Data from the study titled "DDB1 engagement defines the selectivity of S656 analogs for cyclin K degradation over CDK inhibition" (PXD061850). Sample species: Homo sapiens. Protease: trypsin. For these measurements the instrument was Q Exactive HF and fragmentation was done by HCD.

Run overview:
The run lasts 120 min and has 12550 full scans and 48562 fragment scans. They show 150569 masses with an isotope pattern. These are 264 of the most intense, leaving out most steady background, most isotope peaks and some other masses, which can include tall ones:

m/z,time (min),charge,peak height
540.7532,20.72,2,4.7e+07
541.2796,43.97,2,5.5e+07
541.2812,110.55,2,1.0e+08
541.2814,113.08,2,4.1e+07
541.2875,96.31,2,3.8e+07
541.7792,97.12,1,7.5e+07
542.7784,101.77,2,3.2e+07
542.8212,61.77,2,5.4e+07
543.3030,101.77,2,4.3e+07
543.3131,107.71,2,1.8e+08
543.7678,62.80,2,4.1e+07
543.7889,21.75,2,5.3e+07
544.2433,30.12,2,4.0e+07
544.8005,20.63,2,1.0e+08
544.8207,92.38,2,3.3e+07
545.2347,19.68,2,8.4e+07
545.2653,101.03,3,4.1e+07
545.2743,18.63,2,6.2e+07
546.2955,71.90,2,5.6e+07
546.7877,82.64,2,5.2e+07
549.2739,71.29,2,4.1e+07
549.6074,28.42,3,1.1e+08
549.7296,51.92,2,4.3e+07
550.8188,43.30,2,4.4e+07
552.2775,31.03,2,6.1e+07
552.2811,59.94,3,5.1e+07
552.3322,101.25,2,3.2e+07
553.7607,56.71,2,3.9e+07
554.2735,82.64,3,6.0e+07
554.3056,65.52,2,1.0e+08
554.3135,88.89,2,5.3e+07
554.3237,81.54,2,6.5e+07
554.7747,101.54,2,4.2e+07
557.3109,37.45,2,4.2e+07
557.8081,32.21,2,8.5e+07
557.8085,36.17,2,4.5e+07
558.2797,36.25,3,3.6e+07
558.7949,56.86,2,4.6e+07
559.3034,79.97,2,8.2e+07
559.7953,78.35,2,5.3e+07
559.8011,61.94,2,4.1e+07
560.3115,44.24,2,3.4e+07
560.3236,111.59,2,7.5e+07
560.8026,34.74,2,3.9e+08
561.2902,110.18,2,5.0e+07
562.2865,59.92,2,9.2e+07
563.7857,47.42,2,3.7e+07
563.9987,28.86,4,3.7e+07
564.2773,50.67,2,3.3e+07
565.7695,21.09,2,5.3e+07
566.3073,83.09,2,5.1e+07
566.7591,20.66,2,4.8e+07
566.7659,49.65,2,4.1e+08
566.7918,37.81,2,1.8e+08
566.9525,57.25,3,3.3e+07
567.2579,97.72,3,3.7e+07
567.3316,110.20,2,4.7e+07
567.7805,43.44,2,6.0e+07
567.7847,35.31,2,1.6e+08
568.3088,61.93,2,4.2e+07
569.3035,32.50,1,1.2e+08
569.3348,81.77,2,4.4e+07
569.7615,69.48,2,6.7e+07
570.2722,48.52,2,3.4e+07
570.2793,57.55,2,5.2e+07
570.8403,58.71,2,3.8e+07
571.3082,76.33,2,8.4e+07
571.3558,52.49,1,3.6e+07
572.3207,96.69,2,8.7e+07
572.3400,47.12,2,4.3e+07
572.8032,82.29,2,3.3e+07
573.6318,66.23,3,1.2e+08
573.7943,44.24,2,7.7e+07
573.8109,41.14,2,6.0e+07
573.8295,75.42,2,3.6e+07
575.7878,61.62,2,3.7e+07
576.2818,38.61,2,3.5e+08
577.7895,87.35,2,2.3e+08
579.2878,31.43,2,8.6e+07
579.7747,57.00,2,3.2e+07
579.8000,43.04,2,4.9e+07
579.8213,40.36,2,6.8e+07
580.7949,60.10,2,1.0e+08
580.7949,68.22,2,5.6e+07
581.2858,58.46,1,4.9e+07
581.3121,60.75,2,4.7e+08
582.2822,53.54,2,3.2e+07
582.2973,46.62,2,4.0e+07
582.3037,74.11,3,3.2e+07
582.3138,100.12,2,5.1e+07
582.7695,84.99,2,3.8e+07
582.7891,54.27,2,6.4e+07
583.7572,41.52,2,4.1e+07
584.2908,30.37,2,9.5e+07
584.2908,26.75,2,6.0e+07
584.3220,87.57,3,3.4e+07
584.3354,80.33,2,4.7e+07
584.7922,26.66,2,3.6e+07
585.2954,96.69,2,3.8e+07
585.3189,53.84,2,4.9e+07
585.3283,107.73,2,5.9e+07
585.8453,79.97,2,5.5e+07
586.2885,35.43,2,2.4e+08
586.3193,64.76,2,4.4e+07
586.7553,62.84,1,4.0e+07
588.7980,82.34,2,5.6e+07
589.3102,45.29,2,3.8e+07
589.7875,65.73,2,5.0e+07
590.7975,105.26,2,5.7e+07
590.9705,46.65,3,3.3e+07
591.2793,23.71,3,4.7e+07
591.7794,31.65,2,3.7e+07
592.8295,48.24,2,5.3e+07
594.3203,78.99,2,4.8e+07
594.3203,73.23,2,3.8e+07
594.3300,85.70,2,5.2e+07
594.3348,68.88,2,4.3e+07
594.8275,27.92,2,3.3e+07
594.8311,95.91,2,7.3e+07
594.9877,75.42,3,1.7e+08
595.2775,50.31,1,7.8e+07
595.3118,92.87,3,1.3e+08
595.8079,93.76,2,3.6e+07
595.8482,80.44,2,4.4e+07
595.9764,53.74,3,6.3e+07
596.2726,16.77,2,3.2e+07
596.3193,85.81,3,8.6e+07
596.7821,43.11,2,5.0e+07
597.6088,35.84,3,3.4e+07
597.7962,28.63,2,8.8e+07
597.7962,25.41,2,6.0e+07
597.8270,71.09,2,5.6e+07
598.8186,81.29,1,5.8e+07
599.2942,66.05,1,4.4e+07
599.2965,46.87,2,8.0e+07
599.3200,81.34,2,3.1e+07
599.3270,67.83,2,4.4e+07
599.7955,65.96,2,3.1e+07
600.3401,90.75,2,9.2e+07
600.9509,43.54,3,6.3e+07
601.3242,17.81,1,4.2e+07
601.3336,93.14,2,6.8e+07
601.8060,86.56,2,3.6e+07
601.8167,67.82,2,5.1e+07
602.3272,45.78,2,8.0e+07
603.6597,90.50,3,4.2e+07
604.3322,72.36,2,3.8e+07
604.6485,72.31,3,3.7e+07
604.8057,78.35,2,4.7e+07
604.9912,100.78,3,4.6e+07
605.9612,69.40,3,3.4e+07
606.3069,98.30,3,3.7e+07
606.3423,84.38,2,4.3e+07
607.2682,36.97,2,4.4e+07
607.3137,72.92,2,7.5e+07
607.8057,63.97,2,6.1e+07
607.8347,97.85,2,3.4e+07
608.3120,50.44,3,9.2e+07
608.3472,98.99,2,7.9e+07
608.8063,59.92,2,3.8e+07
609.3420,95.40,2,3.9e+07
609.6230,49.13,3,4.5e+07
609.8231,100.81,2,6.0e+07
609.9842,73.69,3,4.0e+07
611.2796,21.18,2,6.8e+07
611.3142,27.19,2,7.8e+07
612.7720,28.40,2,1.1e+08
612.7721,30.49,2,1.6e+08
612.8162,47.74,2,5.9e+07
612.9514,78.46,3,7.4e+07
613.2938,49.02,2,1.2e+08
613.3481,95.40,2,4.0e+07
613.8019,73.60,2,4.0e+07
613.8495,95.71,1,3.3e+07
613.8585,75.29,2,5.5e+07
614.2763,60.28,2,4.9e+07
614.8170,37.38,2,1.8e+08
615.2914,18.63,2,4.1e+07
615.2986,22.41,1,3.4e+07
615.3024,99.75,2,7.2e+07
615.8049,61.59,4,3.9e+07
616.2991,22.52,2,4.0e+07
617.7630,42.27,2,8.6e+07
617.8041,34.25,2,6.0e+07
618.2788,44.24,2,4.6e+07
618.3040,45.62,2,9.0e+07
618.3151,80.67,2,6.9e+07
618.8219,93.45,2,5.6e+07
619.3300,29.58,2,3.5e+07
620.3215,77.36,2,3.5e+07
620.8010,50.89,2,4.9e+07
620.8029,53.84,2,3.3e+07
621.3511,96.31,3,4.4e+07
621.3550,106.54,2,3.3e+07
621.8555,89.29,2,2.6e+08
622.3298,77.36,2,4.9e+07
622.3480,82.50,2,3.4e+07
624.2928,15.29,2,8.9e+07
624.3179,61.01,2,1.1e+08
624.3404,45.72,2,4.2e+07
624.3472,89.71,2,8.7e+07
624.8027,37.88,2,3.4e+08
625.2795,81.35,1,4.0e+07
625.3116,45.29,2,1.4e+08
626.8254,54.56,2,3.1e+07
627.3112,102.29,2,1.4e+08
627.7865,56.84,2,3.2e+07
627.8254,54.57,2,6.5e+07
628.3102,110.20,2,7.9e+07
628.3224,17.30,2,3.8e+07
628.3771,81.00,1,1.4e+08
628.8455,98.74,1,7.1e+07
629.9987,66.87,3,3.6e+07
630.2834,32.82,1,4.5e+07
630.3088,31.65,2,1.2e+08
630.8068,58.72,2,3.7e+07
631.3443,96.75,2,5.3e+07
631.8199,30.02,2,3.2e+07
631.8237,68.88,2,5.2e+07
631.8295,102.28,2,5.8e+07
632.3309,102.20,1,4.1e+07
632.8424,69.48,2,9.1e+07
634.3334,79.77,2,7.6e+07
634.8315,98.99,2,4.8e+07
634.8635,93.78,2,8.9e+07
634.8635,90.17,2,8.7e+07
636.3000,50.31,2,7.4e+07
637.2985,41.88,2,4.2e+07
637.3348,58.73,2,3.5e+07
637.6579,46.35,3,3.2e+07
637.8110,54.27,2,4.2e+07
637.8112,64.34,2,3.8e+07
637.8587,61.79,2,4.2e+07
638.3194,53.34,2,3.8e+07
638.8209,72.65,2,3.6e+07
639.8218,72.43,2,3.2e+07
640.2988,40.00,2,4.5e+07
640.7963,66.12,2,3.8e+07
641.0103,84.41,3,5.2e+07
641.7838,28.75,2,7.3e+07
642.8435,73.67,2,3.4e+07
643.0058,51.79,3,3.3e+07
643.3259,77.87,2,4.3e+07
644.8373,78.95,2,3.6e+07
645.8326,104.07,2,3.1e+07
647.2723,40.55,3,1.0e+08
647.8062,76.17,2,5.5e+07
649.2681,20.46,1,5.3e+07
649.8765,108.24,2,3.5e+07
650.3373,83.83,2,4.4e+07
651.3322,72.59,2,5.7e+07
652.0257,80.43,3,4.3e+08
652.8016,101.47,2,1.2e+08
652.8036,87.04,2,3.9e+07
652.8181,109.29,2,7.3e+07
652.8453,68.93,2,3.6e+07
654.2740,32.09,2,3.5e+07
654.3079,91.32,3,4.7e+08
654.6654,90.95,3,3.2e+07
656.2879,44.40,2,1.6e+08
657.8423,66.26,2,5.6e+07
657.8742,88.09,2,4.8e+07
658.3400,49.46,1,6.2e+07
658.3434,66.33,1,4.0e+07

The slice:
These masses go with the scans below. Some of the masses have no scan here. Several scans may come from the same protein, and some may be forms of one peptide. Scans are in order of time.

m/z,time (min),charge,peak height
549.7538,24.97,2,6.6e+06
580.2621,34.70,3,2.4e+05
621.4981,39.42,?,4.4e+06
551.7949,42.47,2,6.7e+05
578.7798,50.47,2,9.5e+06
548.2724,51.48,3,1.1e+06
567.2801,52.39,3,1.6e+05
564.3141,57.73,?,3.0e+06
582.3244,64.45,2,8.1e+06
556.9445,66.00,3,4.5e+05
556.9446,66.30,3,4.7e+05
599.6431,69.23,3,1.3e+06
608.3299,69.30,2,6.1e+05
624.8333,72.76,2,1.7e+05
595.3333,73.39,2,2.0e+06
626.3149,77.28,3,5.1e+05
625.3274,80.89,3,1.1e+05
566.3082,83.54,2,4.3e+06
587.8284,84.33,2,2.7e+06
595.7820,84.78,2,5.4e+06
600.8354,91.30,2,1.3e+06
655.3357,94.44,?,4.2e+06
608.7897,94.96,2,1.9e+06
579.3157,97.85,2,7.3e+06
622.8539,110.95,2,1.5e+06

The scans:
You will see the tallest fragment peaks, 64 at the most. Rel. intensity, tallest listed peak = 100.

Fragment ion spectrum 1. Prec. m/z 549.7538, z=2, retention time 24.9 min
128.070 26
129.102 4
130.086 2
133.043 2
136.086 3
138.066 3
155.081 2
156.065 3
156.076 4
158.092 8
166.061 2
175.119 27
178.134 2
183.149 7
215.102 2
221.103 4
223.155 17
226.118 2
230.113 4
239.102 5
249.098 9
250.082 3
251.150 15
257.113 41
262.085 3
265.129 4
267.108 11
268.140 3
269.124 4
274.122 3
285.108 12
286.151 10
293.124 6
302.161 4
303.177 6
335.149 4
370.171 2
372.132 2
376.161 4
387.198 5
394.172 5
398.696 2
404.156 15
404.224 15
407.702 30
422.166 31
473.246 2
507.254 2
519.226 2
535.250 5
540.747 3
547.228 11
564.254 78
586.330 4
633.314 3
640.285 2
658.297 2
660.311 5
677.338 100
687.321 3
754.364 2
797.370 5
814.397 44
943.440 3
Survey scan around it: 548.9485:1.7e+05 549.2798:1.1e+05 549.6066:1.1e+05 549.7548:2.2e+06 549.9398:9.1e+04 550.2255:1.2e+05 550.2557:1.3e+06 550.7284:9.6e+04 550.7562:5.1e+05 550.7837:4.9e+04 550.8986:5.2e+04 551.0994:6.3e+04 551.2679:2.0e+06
Peak assignments:
a(1)	128.070
C(cam) immonium	133.043
b(1)	156.065
y(1)-NH3	158.092
y(1)	175.119
internal HL-CO	223.155
internal TQ	230.113
internal EH-H2O	249.098
internal HL	251.150
a(2)	257.113
internal C[Carbamidomethyl]T	262.085
internal EH	267.108
internal LC[Carbamidomethyl]	274.122
b(2)	285.108
y(2)-NH3	286.151
y(2)	303.177
y(3)-NH3	387.198
a(3)	394.172
y(6)-H2O++	398.696
b(3)-H2O	404.156
y(3)	404.224
y(6)++	407.702
b(3)	422.166
a(4)	507.254
b(4)	535.250
precursor-H2O++	540.747
y(4)-NH3	547.228
y(4)	564.254
y(5)-NH3	660.311
y(5)	677.338
y(6)-NH3	797.370
y(6)	814.397
y(7)	943.440
Likeliest peptide: [Delta:H(2)C(2)]-EEHLC[Carbamidomethyl]TQR, probability 90%

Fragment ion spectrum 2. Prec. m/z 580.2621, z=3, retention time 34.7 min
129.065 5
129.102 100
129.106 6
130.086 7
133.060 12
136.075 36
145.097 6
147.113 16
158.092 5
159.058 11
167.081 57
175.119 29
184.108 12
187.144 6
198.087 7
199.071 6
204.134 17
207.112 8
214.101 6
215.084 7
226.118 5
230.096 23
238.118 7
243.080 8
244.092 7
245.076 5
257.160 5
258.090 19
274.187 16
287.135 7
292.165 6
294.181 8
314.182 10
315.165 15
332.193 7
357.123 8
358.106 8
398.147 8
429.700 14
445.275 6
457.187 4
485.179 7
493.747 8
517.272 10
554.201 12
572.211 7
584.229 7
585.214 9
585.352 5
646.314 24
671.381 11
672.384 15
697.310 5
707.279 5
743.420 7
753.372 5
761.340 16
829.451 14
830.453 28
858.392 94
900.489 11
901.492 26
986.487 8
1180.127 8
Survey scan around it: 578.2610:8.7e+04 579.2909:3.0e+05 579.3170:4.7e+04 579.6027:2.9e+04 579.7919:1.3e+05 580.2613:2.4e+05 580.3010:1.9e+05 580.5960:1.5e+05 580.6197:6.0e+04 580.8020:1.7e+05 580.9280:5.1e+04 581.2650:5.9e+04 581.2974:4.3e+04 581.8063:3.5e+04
Peak assignments:
Y immonium	136.075
y(1)-NH3	158.092
y(1)	175.119
b(2)-NH3	243.080
y(2)-NH3	257.160
y(2)	274.187
b(3)-H2O	357.123
b(3)-NH3	358.106
y(7)++	429.700
b(4)-H2O	485.179
y(8)++	493.747
y(4)	517.272
b(5)-H2O	572.211
internal PDENE	585.214
y(5)	646.314
y(6)	761.340
y(7)	858.392
y(8)	986.487
Likeliest peptide: QMDQSYKPDENEVR, probability 99%

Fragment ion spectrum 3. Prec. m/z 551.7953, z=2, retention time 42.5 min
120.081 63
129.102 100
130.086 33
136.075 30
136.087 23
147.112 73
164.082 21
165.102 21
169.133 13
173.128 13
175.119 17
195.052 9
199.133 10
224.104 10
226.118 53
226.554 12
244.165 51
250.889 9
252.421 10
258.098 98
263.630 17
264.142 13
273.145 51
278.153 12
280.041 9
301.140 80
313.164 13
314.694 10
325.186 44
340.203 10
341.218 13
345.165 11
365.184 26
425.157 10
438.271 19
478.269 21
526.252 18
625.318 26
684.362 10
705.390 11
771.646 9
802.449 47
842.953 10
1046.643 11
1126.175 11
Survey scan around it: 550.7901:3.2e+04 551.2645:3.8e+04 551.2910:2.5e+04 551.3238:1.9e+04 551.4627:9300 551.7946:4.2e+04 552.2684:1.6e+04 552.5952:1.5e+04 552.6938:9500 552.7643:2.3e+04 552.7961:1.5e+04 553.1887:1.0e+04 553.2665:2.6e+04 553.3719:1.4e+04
Peak assignments:
y(1)-H2O	129.102
y(1)-NH3	130.086
a(1)	136.087
y(1)	147.112
b(1)	164.082
b(4)++	263.630
a(2)	273.145
y(2)	278.153
b(2)	301.140
b(5)++	313.164
internal PQV	325.186
internal QVL	341.218
y(3)	365.184
internal PQVL	438.271
y(4)	478.269
b(4)	526.252
b(5)	625.318
y(6)	705.390
y(7)	802.449
Likeliest peptide: [Delta:H(2)C(2)]-HHPQVLSMK, probability 90%

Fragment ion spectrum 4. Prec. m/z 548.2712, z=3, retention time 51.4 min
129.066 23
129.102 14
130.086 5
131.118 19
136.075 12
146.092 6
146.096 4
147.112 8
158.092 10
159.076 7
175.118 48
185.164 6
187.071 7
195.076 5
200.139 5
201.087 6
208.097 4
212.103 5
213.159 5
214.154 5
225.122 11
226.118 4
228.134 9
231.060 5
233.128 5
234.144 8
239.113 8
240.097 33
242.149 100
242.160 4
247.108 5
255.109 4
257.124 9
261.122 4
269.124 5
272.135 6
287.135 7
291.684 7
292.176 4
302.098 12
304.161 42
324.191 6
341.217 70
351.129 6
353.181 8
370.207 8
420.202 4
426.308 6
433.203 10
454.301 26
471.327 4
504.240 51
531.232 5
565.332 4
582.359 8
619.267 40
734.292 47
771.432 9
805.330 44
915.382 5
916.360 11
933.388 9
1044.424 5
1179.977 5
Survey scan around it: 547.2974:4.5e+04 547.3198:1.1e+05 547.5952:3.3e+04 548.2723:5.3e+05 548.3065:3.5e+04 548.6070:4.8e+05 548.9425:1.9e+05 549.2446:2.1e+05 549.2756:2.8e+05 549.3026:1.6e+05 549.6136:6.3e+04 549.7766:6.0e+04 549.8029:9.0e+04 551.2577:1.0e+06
Peak assignments:
y(1)-NH3	158.092
internal AD-CO	159.076
y(1)	175.118
internal VL-CO	185.164
internal AD	187.071
internal QV-CO	200.139
internal AE	201.087
internal VL	213.159
a(2)	214.154
b(2)-NH3	225.122
internal QV	228.134
internal DD	231.060
b(2)	242.149
internal QQ	257.124
y(2)-NH3	287.135
internal ADD	302.098
y(2)	304.161
b(3)-NH3	324.191
b(3)	341.217
internal LQQ	370.207
a(4)	426.308
y(3)	433.203
b(4)	454.301
y(4)	504.240
y(9)++	531.232
b(5)-NH3	565.332
b(5)	582.359
y(5)	619.267
y(6)	734.292
y(7)	805.330
y(8)-H2O	915.382
y(8)-NH3	916.360
y(8)	933.388
y(9)-NH3	1044.424
Likeliest peptide: IQVLQQQADDAEER, probability 99%

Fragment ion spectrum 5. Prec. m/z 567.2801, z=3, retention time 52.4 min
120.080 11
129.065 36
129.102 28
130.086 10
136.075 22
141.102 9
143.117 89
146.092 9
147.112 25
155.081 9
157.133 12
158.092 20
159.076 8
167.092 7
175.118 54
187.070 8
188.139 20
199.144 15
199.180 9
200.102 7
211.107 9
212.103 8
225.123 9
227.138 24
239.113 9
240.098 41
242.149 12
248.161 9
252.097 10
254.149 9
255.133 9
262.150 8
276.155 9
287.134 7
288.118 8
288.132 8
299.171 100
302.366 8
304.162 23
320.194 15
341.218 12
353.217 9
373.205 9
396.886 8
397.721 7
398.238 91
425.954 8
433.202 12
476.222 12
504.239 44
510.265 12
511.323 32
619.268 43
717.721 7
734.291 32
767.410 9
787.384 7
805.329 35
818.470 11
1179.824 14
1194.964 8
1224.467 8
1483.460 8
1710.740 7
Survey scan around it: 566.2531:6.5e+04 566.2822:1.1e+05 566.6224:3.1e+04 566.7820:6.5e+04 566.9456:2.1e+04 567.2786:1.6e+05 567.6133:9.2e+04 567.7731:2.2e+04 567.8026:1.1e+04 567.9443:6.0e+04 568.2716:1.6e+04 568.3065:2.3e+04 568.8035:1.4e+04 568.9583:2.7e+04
Relative to scan 4, the neutral mass is about 57.03 Da heavier. The peaks in common include scan 4's y(1), y(2), y(3), y(4), y(5), y(6) and y(7). Shifted by that mass: scan 4's b(2) to 299.171, b(3) to 398.238, b(4) to 511.323.
Peak assignments:
a(1)	143.117
y(1)-NH3	158.092
internal AD-CO	159.076
y(1)	175.118
internal AD	187.070
internal QA	200.102
internal LQ	242.149
y(2)-NH3	287.134
b(2)	299.171
y(2)	304.162
internal QVL	341.218
b(3)	398.238
y(3)	433.202
y(4)	504.239
b(4)	511.323
y(5)	619.268
y(6)	734.291
y(7)	805.329
Likeliest peptide: [Carbamidomethyl]-IQVLQQQADDAEER, probability 75%

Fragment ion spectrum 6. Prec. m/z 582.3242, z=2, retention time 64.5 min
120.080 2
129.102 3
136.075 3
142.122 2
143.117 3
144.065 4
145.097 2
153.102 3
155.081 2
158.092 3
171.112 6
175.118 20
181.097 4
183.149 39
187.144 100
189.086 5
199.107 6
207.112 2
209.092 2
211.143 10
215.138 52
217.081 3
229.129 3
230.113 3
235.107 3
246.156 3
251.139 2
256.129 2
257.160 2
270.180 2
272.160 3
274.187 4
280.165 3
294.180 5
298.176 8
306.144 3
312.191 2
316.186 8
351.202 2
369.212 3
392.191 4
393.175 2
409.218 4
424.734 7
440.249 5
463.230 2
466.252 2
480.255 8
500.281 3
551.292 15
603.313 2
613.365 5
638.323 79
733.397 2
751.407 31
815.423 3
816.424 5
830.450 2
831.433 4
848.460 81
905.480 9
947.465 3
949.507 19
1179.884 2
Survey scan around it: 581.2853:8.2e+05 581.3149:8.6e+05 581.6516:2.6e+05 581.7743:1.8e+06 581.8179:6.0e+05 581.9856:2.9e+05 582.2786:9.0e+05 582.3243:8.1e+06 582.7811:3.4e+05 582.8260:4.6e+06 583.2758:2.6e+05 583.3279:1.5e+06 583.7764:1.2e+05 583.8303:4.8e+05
Peak assignments:
Y immonium	136.075
y(1)-NH3	158.092
internal TP-CO	171.112
y(1)	175.118
internal TP-H2O	181.097
internal PI-CO	183.149
a(2)	187.144
internal TP	199.107
internal AY-CO	207.112
internal PI	211.143
b(2)	215.138
y(2)-NH3	229.129
internal SAA	230.113
internal AY	235.107
y(2)	246.156
internal ISA	272.160
internal LTP-H2O	294.180
b(3)-H2O	298.176
internal AAY	306.144
internal LTP	312.191
b(3)	316.186
internal PISA	369.212
y(3)-NH3	392.191
internal SAAY	393.175
y(3)	409.218
y(8)++	424.734
internal PISAA	440.249
y(4)-NH3	463.230
y(9)-H2O++	466.252
y(4)	480.255
y(5)	551.292
internal PISAAY	603.313
y(6)	638.323
y(7)-H2O	733.397
y(7)	751.407
y(8)-H2O	830.450
y(8)-NH3	831.433
y(8)	848.460
y(9)	949.507
Likeliest peptide: TLTPISAAYAR, probability 99%

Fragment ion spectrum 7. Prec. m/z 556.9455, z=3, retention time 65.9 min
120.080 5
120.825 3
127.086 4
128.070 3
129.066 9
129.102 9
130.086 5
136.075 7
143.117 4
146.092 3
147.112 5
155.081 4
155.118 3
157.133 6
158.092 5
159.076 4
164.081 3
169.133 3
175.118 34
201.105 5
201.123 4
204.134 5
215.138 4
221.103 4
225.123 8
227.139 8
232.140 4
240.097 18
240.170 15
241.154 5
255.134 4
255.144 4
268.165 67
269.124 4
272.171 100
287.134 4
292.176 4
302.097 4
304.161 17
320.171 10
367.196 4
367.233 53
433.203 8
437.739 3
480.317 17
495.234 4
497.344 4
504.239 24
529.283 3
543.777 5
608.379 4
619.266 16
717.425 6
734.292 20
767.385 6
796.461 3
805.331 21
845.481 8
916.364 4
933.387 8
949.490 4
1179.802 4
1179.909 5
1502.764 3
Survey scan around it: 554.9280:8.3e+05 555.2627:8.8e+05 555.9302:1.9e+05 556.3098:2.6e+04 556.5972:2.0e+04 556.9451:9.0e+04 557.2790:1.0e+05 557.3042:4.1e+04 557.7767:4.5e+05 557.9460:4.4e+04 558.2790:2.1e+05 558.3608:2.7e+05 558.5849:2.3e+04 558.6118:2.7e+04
Compared with scan 4, this peptide measures about 26.02 Da heavier. Recurring here: that scan's y(1), y(2), y(3), y(4), y(5), y(6), y(7) and y(8). Moved by the same mass: that scan's b(2) to 268.165, b(3) to 367.233, b(4) to 480.317, b(5) to 608.379.
Peak assignments:
y(1)-NH3	158.092
y(1)	175.118
a(2)	240.170
b(2)	268.165
y(2)-NH3	287.134
internal ADD	302.097
y(2)	304.161
b(3)	367.233
y(3)	433.203
b(4)	480.317
y(4)	504.239
b(5)	608.379
y(5)	619.266
y(6)	734.292
y(7)	805.331
y(8)-NH3	916.364
y(8)	933.387
Likeliest peptide: [Delta:H(2)C(2)]-IQVLQQQADDAEER, probability 90%

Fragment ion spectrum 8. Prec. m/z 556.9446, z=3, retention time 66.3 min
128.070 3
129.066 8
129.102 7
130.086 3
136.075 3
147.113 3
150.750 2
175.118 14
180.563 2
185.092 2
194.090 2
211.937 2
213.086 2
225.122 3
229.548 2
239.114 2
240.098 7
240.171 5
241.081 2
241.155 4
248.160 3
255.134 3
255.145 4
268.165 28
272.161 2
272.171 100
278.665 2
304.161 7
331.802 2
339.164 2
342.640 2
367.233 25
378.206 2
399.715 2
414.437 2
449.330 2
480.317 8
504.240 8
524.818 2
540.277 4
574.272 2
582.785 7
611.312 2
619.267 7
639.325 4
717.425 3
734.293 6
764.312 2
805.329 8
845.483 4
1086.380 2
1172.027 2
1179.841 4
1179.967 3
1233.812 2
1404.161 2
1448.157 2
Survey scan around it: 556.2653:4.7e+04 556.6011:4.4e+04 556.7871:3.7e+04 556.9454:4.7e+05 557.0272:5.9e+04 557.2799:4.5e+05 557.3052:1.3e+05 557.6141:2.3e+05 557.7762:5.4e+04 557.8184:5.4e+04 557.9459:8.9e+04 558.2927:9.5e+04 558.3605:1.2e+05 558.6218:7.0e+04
The same precursor as scan 7 and at about the same time. Recurring here: that scan's b(3), b(4), y(1), y(2), y(4), y(5), y(6) and y(7).
Peak assignments:
y(1)	175.118
a(2)	240.171
b(2)	268.165
y(2)	304.161
b(3)	367.233
b(4)	480.317
y(4)	504.240
y(5)	619.267
y(6)	734.293
y(7)	805.329
Likeliest peptide: [Delta:H(2)C(2)]-IQVLQQQADDAEER, probability 90%

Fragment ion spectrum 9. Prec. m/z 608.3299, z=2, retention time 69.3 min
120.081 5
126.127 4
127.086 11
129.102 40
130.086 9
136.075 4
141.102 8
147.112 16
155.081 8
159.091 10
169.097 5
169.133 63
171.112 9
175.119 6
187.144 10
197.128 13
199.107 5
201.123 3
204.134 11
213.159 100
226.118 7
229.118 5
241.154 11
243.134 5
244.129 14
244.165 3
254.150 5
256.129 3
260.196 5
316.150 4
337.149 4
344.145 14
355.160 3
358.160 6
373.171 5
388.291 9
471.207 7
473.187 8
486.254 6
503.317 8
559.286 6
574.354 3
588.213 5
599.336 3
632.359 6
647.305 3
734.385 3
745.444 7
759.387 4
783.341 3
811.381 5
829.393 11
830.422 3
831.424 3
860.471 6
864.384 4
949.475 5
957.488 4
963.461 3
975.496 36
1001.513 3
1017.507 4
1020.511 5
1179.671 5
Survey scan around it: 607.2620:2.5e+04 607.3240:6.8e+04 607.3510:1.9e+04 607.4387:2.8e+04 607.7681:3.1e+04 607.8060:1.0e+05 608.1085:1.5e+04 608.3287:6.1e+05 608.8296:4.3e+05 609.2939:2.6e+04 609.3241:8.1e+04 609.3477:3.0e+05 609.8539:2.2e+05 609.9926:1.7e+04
Peak assignments:
y(1)-H2O	129.102
y(1)-NH3	130.086
y(1)	147.112
a(2)	213.159
b(2)	241.154
y(2)	260.196
internal IDD	344.145
internal EDK-H2O	355.160
internal DLE	358.160
internal EDK	373.171
y(3)	388.291
b(4)	471.207
internal DDLE	473.187
internal LEDK	486.254
y(4)	503.317
y(5)	632.359
y(6)	745.444
y(7)	860.471
y(8)-H2O	957.488
y(8)	975.496
Likeliest peptide: [Delta:H(2)C(2)]-TIDDLEDKLK, probability 75%

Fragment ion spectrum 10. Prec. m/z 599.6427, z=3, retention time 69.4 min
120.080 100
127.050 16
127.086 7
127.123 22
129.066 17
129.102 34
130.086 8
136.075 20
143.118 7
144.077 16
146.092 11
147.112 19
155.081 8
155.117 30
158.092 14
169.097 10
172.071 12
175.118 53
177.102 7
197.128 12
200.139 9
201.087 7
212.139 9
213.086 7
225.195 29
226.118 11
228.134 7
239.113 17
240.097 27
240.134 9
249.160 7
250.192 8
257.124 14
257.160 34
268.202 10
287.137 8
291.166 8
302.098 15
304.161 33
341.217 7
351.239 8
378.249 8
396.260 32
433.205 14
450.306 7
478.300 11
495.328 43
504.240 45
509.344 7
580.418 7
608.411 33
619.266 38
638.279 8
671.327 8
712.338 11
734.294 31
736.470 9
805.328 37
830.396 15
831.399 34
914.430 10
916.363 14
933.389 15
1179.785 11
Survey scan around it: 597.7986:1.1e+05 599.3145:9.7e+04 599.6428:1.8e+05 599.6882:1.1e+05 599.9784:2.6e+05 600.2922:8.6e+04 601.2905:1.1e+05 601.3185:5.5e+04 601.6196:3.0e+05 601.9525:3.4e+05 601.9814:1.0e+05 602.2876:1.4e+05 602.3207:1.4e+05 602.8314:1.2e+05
Compared with scan 7, this peptide measures about 128.09 Da heavier. Shared peaks include that scan's y(1), y(2), y(3), y(4), y(5), y(6), y(7) and y(8). Shifted by that mass: that scan's b(2) to 396.260 (b(3) here), b(3) to 495.328 (b(4) here), b(4) to 608.411 (b(5) here), b(5) to 736.470 (b(6) here).
Peak assignments:
a(1)	127.123
b(1)	155.117
y(1)-NH3	158.092
y(1)	175.118
internal QV-CO	200.139
internal AE	201.087
internal QV	228.134
b(2)-H2O	250.192
internal QQ	257.124
b(2)	268.202
y(2)-NH3	287.137
internal ADD	302.098
y(2)	304.161
internal IQV	341.217
b(3)-H2O	378.249
b(3)	396.260
y(3)	433.205
b(4)-NH3	478.300
b(4)	495.328
y(4)	504.240
a(5)	580.418
b(5)	608.411
y(5)	619.266
y(6)	734.294
b(6)	736.470
y(7)	805.328
y(8)-NH3	916.363
y(8)	933.389
Likeliest peptide: [Delta:H(2)C(2)]-KIQVLQQQADDAEER, probability 90%

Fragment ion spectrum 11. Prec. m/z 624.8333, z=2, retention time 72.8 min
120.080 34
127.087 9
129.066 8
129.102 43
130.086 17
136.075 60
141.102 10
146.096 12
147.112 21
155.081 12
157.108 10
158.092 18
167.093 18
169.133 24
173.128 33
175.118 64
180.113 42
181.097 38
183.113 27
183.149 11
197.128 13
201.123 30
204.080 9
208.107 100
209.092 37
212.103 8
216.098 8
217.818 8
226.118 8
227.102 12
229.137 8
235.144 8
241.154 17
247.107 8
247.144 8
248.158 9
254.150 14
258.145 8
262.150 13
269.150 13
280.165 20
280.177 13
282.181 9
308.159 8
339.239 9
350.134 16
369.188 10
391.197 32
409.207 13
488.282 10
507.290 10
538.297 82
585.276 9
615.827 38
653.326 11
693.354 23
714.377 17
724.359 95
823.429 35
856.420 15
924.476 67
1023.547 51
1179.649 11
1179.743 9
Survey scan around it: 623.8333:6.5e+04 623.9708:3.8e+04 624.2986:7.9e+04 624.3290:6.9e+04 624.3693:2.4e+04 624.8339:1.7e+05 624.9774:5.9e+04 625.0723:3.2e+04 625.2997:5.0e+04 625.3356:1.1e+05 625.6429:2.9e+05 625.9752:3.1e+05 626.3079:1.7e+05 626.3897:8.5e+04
Peak assignments:
Y immonium	136.075
y(1)-H2O	157.108
y(1)-NH3	158.092
internal PV-CO	169.133
internal VT-CO	173.128
y(1)	175.118
internal VT-H2O	183.113
internal PV	197.128
internal VT	201.123
b(2)-H2O	208.107
b(2)-NH3	209.092
b(2)	226.118
y(2)	262.150
b(3)-NH3	308.159
internal ADY	350.134
b(4)-NH3	409.207
b(5)-H2O	507.290
y(4)	538.297
precursor-H2O++	615.827
y(5)	653.326
b(7)-H2O	693.354
y(6)	724.359
y(7)	823.429
b(8)-H2O	856.420
y(8)	924.476
y(9)	1023.547
Likeliest peptide: QPVTVADYISR, probability 99%

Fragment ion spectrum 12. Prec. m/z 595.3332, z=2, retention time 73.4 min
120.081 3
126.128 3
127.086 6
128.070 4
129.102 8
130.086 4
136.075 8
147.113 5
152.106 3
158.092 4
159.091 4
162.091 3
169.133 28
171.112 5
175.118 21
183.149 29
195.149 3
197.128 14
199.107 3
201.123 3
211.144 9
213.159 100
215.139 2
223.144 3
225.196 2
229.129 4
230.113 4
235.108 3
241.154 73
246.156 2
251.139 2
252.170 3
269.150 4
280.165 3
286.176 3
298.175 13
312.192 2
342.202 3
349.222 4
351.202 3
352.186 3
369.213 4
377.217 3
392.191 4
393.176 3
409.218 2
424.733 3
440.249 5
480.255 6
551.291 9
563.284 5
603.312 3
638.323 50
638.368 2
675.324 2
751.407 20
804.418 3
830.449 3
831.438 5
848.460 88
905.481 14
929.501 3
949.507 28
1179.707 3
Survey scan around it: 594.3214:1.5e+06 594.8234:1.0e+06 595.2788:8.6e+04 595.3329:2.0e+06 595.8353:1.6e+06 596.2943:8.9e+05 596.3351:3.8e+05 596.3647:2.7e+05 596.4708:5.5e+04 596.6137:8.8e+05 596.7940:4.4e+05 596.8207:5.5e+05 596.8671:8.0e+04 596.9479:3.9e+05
Relative to scan 6, this peptide measures about 26.02 Da heavier. The peaks in common include that scan's y(3), y(4), y(5), y(6), y(7), y(8), y(8)++ and y(9). Shifted by that mass: scan 6's b(2) to 241.154, b(3) to 342.202.
Peak assignments:
b(1)	128.070
Y immonium	136.075
y(1)-NH3	158.092
internal TP-CO	171.112
y(1)	175.118
internal PI-CO	183.149
internal LT-H2O	197.128
internal TP	199.107
internal IS	201.123
internal PI	211.144
a(2)	213.159
internal LT	215.139
b(2)-H2O	223.144
y(2)-NH3	229.129
internal SAA	230.113
internal AY	235.108
b(2)	241.154
y(2)	246.156
internal PIS-H2O	280.165
internal PIS	298.175
internal LTP	312.192
b(3)	342.202
internal PISA	369.213
y(3)-NH3	392.191
internal SAAY	393.176
y(3)	409.218
y(8)++	424.733
internal PISAA	440.249
y(4)	480.255
y(5)	551.291
internal PISAAY	603.312
y(6)	638.323
y(7)	751.407
y(8)-H2O	830.449
y(8)-NH3	831.438
y(8)	848.460
y(9)	949.507
Likeliest peptide: [Delta:H(2)C(2)]-TLTPISAAYAR, probability 85%

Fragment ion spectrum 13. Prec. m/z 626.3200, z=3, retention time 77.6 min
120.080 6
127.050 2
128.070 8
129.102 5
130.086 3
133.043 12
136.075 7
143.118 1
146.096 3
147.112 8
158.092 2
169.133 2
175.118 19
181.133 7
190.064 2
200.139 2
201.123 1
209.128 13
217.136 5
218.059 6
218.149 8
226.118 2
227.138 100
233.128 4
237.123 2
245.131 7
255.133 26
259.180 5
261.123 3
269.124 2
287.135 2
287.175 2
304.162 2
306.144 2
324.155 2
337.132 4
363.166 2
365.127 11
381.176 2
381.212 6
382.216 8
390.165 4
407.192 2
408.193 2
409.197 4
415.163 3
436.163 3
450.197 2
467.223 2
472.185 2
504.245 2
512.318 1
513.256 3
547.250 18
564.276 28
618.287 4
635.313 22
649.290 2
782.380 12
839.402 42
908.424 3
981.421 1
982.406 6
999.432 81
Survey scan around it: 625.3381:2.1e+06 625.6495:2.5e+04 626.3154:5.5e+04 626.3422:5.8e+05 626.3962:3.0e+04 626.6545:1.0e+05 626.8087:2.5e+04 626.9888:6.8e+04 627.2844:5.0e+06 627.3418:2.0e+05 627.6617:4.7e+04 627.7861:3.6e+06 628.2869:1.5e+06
Peak assignments:
F immonium	120.080
y(1)-H2O	129.102
y(1)-NH3	130.086
y(1)	147.112
b(7)-H2O++	408.193
b(5)	649.290
Likeliest peptide: [Delta:H(2)C(2)]-LEHENPSDPQTPLVFK, probability 25%; else VWANKAKGETASEGTEAK, probability 15%
The fragments do not clearly separate these candidates.

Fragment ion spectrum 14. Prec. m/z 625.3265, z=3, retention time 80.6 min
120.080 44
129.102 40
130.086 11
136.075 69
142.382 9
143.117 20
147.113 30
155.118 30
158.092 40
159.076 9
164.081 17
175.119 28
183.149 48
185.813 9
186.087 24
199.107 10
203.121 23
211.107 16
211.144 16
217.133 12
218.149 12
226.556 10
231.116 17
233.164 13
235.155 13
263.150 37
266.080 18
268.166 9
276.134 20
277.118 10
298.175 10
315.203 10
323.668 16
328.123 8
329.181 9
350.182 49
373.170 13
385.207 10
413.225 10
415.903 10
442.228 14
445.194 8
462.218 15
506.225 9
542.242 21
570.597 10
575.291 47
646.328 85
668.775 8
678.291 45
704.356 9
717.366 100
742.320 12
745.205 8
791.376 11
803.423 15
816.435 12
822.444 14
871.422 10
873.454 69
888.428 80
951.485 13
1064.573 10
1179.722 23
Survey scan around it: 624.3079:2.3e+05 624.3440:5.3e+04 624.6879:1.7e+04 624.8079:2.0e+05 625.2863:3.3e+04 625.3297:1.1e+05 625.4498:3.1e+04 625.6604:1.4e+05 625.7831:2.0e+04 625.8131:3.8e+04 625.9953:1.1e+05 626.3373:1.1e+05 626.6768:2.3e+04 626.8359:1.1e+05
Peak assignments:
y(1)-H2O	129.102
y(1)-NH3	130.086
y(1)	147.113
b(1)	164.081
internal IP-CO	183.149
internal IP	211.144
y(2)	218.149
a(2)	235.155
b(2)	263.150
internal GIP	268.166
internal PLS	298.175
b(7)++	323.668
y(3)-H2O	329.181
b(3)	350.182
y(4)-NH3	445.194
y(4)	462.218
internal PLSED	542.242
b(6)	575.291
b(7)	646.328
y(6)	678.291
b(8)	717.366
y(7)	791.376
b(9)	816.435
b(10)	873.454
y(8)	888.428
Likeliest peptide: [Delta:H(2)C(2)]-HVSPAGAAVGIPLSEDEAK, probability 90%

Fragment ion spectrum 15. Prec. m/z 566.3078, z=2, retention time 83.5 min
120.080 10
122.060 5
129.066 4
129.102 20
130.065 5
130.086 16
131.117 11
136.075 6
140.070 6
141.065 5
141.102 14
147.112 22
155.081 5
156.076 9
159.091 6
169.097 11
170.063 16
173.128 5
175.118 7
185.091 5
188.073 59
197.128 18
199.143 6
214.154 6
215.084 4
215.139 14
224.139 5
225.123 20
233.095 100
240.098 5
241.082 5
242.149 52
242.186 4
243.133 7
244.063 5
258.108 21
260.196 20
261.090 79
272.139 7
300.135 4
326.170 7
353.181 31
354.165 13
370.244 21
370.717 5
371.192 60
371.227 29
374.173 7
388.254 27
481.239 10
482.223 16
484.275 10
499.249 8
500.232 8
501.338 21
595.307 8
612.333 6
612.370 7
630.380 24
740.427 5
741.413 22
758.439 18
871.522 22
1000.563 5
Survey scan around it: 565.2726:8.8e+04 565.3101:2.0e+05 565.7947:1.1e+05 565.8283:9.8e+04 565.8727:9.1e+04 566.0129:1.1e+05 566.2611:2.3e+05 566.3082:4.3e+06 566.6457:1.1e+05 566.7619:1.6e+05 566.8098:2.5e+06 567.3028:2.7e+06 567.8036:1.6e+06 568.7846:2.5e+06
Peak assignments:
y(1)-H2O	129.102
y(1)-NH3	130.086
y(1)	147.112
internal LQ-CO	214.154
internal EL-CO	215.139
internal EL-H2O	225.123
a(2)	233.095
internal QE-H2O	240.098
internal LQ	242.149
y(2)-H2O	242.186
internal EL	243.133
internal QE	258.108
y(2)	260.196
b(2)	261.090
internal ELQ-H2O	353.181
y(3)-H2O	370.244
y(6)-H2O++	370.717
internal ELQ	371.192
y(3)-NH3	371.227
b(3)	374.173
y(3)	388.254
internal LQEI	484.275
internal QEIQ	499.249
internal ELQE	500.232
y(4)	501.338
y(5)-H2O	612.370
y(5)	630.380
y(6)-H2O	740.427
y(6)-NH3	741.413
y(6)	758.439
y(7)	871.522
y(8)	1000.563
Likeliest peptide: MELQEIQLK, probability 75%; else MEIQEIQLK, probability 25%
The I/L forms fit the peaks equally well.

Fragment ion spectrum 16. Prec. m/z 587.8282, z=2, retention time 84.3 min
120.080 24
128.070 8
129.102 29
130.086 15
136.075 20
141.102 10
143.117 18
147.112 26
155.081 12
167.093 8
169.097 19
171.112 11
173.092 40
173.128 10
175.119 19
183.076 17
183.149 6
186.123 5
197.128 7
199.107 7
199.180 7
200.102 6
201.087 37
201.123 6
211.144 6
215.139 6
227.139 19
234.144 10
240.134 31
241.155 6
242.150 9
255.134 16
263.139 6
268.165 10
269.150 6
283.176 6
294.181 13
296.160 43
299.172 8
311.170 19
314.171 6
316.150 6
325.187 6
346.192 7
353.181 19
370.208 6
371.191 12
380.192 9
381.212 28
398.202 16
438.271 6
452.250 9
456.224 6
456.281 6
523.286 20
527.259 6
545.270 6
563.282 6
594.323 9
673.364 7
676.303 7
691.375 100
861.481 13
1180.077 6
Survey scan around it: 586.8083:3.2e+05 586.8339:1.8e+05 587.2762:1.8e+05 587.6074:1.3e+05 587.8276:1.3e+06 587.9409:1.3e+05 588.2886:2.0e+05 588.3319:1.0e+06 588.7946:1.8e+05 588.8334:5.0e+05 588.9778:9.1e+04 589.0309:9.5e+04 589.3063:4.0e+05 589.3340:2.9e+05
Peak assignments:
F immonium	120.080
y(1)-H2O	129.102
y(1)-NH3	130.086
internal PA-CO	141.102
internal LG-CO	143.117
y(1)	147.112
internal PA	169.097
internal LG	171.112
a(2)	173.092
b(2)-H2O	183.076
internal IP-CO	183.149
b(2)	201.087
internal IP	211.144
internal PAA	240.134
internal ALG	242.150
internal GIP	268.165
y(2)	294.181
b(3)-H2O	296.160
internal PAAA	311.170
b(3)	314.171
y(7)++	346.192
b(4)-H2O	353.181
b(4)	371.191
y(3)	381.212
internal PAAAS	398.202
y(4)	452.250
y(5)	523.286
internal PAAASF	545.270
y(6)	594.323
y(7)-H2O	673.364
y(7)	691.375
y(9)	861.481
Likeliest peptide: EALGIPAAASFK, probability 99%

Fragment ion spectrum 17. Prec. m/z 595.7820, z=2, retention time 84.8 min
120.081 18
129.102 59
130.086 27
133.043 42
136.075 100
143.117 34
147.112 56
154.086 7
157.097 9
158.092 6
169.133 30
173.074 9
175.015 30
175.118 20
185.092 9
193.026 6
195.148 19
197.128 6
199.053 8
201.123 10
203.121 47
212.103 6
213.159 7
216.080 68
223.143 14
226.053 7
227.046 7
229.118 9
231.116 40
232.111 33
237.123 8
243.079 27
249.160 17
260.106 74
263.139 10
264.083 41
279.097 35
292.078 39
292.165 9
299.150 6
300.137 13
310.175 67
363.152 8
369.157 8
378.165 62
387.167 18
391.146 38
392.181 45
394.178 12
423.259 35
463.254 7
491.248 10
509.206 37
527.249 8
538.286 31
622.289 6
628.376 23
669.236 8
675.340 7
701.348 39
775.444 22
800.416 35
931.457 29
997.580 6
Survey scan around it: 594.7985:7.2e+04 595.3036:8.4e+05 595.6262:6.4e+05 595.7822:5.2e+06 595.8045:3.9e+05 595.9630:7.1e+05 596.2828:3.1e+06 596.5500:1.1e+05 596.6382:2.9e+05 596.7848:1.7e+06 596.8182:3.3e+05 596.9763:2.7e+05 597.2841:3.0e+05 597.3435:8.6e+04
Peak assignments:
y(1)-H2O	129.102
y(1)-NH3	130.086
C(cam) immonium	133.043
Y immonium	136.075
y(1)	147.112
a(2)	232.111
b(2)	260.106
y(2)-H2O	292.165
y(2)	310.175
a(3)	363.152
internal VYD	378.165
b(3)	391.146
internal YDL	392.181
internal MVY	394.178
y(3)	423.259
internal VYDL	491.248
internal MVYD	509.206
y(4)	538.286
y(5)	701.348
y(6)	800.416
y(7)	931.457
Likeliest peptide: VC[Carbamidomethyl]MVYDLYK, probability 99%

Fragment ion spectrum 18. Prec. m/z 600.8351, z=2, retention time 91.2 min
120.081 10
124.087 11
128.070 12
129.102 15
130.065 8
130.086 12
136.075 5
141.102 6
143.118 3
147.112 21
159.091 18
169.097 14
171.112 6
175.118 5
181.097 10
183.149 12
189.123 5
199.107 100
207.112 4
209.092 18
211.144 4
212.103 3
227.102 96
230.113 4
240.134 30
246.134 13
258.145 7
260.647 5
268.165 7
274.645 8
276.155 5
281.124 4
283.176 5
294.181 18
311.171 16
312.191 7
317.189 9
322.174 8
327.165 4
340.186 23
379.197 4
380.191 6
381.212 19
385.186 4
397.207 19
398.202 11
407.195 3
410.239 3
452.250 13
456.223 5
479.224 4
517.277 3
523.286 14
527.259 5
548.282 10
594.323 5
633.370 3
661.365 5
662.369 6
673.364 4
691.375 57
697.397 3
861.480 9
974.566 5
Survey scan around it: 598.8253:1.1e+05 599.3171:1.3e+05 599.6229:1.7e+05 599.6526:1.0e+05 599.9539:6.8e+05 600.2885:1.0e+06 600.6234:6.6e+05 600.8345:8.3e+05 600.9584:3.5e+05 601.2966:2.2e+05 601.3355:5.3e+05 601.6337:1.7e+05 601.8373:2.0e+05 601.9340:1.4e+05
Relative to scan 16, this peptide measures about 26.01 Da heavier. Shared peaks include that scan's y(1), y(2), y(3), y(4), y(5), y(6), y(7) and y(9). Shifted by that mass: that scan's b(2) to 227.102, b(3) to 340.186, b(4) to 397.207.
Peak assignments:
F immonium	120.081
a(1)	128.070
y(1)-H2O	129.102
y(1)-NH3	130.086
internal PA-CO	141.102
internal LG-CO	143.118
y(1)	147.112
internal PA	169.097
internal LG	171.112
internal IP-CO	183.149
a(2)	199.107
b(2)-H2O	209.092
internal IP	211.144
internal AAS-H2O	212.103
b(2)	227.102
internal AAS	230.113
internal PAA	240.134
internal GIP	268.165
y(2)	294.181
internal PAAA	311.171
a(3)	312.191
b(3)-H2O	322.174
b(3)	340.186
b(4)-H2O	379.197
y(3)	381.212
b(4)	397.207
internal PAAAS	398.202
y(4)	452.250
y(5)	523.286
y(6)	594.323
y(7)-H2O	673.364
y(7)	691.375
y(9)	861.480
y(10)	974.566
Likeliest peptide: [Delta:H(2)C(2)]-EALGIPAAASFK, probability 85%

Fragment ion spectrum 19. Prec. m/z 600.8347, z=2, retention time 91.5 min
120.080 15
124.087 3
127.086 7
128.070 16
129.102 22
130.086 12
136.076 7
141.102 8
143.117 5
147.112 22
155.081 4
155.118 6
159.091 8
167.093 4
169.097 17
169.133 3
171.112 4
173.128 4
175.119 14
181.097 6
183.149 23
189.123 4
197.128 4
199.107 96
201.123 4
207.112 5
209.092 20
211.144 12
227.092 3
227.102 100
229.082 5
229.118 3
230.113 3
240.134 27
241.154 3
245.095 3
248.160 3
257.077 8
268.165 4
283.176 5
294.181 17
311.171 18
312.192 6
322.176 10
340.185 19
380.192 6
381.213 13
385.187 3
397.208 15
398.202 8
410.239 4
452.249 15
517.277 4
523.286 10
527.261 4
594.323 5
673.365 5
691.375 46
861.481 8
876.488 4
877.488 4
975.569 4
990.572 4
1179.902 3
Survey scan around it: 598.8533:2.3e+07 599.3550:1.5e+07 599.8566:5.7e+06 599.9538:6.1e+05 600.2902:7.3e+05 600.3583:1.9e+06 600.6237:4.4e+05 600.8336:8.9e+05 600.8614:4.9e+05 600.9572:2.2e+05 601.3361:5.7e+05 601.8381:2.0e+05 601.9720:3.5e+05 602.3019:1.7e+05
Same precursor as scan 18 and at about the same time. Shared peaks include scan 18's y(1), y(2), y(3), y(4), y(5), y(6), y(7) and y(9).
Peak assignments:
F immonium	120.080
a(1)	128.070
y(1)-H2O	129.102
y(1)-NH3	130.086
internal PA-CO	141.102
internal LG-CO	143.117
y(1)	147.112
internal PA	169.097
internal LG	171.112
internal IP-CO	183.149
a(2)	199.107
b(2)-H2O	209.092
internal IP	211.144
b(2)	227.102
internal AAS	230.113
internal PAA	240.134
internal GIP	268.165
y(2)	294.181
internal PAAA	311.171
a(3)	312.192
b(3)-H2O	322.176
b(3)	340.185
y(3)	381.213
b(4)	397.208
internal PAAAS	398.202
y(4)	452.249
y(5)	523.286
y(6)	594.323
y(7)-H2O	673.365
y(7)	691.375
y(9)	861.481
Likeliest peptide: [Delta:H(2)C(2)]-EALGIPAAASFK, probability 90%

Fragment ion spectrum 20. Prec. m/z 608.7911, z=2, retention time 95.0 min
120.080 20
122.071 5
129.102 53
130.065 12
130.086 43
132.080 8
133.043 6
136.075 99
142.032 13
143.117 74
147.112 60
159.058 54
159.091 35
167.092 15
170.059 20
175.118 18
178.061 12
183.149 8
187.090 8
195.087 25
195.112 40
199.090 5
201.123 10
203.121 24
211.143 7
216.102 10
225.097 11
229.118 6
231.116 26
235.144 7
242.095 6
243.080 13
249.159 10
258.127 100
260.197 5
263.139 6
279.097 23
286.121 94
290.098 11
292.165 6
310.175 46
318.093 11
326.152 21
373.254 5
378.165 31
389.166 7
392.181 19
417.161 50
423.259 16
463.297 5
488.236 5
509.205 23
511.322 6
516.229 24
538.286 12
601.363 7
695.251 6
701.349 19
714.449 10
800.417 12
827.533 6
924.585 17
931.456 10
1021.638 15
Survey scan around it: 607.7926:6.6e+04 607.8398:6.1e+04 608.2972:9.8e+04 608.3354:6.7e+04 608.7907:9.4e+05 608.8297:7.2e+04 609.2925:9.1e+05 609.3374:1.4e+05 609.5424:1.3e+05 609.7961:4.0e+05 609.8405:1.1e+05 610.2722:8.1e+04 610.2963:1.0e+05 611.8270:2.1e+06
Relative to scan 17, this peptide measures about 26.02 Da heavier. The peaks in common include scan 17's y(1), y(2), y(3), y(4), y(5), y(6) and y(7). Moved by the same mass: that scan's b(2) to 286.121, b(3) to 417.161.
Peak assignments:
y(1)-H2O	129.102
y(1)-NH3	130.086
C(cam) immonium	133.043
Y immonium	136.075
y(1)	147.112
internal DL-CO	201.123
internal MV-CO	203.121
internal DL	229.118
internal MV	231.116
internal VY-CO	235.144
a(2)	258.127
internal VY	263.139
internal YD	279.097
b(2)	286.121
y(2)-H2O	292.165
y(2)	310.175
internal VYD	378.165
a(3)	389.166
internal YDL	392.181
b(3)	417.161
y(3)	423.259
a(4)	488.236
internal MVYD	509.205
b(4)	516.229
y(4)	538.286
y(5)	701.349
y(6)	800.417
y(7)	931.456
Likeliest peptide: [Delta:H(2)C(2)]-VC[Carbamidomethyl]MVYDLYK, probability 90%

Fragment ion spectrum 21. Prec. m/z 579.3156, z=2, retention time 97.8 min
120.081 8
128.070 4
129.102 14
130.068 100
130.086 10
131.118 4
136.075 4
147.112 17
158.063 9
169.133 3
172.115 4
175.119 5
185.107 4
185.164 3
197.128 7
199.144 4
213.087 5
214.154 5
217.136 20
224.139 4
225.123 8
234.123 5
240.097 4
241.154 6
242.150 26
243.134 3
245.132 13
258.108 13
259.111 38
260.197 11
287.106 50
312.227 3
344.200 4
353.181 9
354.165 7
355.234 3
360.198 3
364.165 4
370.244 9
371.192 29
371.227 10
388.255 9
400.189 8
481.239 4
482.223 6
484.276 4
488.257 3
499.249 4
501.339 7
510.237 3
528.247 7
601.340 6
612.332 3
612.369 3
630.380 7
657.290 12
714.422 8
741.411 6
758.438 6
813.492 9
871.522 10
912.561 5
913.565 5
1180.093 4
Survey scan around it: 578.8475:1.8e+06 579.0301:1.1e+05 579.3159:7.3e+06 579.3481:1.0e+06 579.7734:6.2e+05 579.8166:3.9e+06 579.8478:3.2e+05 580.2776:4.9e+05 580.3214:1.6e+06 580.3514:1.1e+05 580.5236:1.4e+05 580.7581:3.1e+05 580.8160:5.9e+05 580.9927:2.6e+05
Peak assignments:
y(1)-H2O	129.102
a(1)	130.068
y(1)-NH3	130.086
y(1)	147.112
b(1)	158.063
internal LQ-CO	214.154
internal EL-H2O	225.123
internal QE-H2O	240.097
internal LQ	242.150
internal EL	243.134
internal QE	258.108
a(2)	259.111
y(2)	260.197
b(2)	287.106
internal ELQ-H2O	353.181
internal IQL	355.234
y(3)-H2O	370.244
internal ELQ	371.192
y(3)-NH3	371.227
y(3)	388.255
b(3)	400.189
internal LQEI	484.276
internal QEIQ	499.249
y(4)	501.339
b(4)-H2O	510.237
b(4)	528.247
y(5)-H2O	612.369
y(5)	630.380
b(5)	657.290
y(6)-NH3	741.411
y(6)	758.438
y(7)	871.522
Likeliest peptide: [Delta:H(2)C(2)]-MELQEIQLK, probability 90%

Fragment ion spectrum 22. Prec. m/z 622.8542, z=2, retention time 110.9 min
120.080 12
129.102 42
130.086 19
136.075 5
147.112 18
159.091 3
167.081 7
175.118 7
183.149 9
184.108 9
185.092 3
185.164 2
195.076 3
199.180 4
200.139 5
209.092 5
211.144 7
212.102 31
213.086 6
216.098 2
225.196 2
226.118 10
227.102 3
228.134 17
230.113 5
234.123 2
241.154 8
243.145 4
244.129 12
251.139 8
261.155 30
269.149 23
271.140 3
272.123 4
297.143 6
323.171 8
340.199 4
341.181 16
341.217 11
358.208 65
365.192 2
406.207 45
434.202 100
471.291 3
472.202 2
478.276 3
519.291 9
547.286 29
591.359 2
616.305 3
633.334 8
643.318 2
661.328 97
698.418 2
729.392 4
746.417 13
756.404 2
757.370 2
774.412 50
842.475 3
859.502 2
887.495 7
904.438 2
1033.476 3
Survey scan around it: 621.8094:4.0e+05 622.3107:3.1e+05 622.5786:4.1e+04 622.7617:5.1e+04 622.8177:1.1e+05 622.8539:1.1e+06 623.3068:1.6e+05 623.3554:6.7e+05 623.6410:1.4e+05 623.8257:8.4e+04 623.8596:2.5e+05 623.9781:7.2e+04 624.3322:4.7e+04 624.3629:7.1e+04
Peak assignments:
y(1)-H2O	129.102
y(1)-NH3	130.086
y(1)	147.112
W immonium	159.091
b(2)	200.139
y(2)-H2O	243.145
y(2)-NH3	244.129
y(2)	261.155
b(4)-H2O	340.199
b(4)-NH3	341.181
b(4)	358.208
b(5)	471.291
y(6)-H2O	756.404
y(6)	774.412
y(7)	887.495
Likeliest peptide: AKSALEVVWNK, probability 95%

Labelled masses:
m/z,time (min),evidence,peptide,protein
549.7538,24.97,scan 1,[Delta:H(2)C(2)]-EEHLC[Carbamidomethyl]TQR,TPM3
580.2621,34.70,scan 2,QMDQSYKPDENEVR,ATIC
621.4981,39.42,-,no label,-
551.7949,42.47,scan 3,[Delta:H(2)C(2)]-HHPQVLSMK,ATIC
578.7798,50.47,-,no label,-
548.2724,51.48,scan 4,IQVLQQQADDAEER,TPM3 (or a close relative)
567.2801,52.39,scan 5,[Carbamidomethyl]-IQVLQQQADDAEER (uncertain),"TPM3 (or a close relative), if the peptide is right"
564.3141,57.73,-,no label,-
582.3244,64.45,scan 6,TLTPISAAYAR,ATIC
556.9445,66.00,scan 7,[Delta:H(2)C(2)]-IQVLQQQADDAEER,TPM3 (or a close relative)
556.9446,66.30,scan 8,[Delta:H(2)C(2)]-IQVLQQQADDAEER,TPM3 (or a close relative)
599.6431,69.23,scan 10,[Delta:H(2)C(2)]-KIQVLQQQADDAEER,TPM3 (or a close relative)
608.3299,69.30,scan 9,[Delta:H(2)C(2)]-TIDDLEDKLK (uncertain),"TPM3, if the peptide is right"
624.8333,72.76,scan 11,QPVTVADYISR,FXR2
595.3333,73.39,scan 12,[Delta:H(2)C(2)]-TLTPISAAYAR,ATIC
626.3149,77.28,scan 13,[Delta:H(2)C(2)]-LEHENPSDPQTPLVFK (only a guess),"PITRM1, if the peptide is right"
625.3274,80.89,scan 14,[Delta:H(2)C(2)]-HVSPAGAAVGIPLSEDEAK,ATIC
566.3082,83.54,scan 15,MELQEIQLK (I or L uncertain),TPM3 (or a close relative)
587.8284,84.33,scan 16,EALGIPAAASFK,ATIC
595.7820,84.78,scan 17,VC[Carbamidomethyl]MVYDLYK,ATIC
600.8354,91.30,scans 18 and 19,[Delta:H(2)C(2)]-EALGIPAAASFK,ATIC
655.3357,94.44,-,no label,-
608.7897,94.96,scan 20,[Delta:H(2)C(2)]-VC[Carbamidomethyl]MVYDLYK,ATIC
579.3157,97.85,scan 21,[Delta:H(2)C(2)]-MELQEIQLK,TPM3 (or a close relative)
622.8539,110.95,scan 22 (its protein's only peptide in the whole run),AKSALEVVWNK,UNC13C (rests on one peptide)

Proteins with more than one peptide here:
- Scans 1, 4, 7, 8, 10, 15 and 21: 4 peptides of Isoform 2 of Tropomyosin alpha-3 chain (TPM3, P06753-2). These scans cover residues 13-27, 105-113 and 229-236 of its 248 residues. 3 of the peptides could also come from a close relative. Scans 5 and 9 may belong here too.
- Scans 2, 3, 6, 12, 14, 16, 17, 18, 19 and 20: 6 peptides of Bifunctional purine biosynthesis protein ATIC (ATIC, P31939). These scans cover residues 255-305, 366-379 and 469-477 of its 592 residues.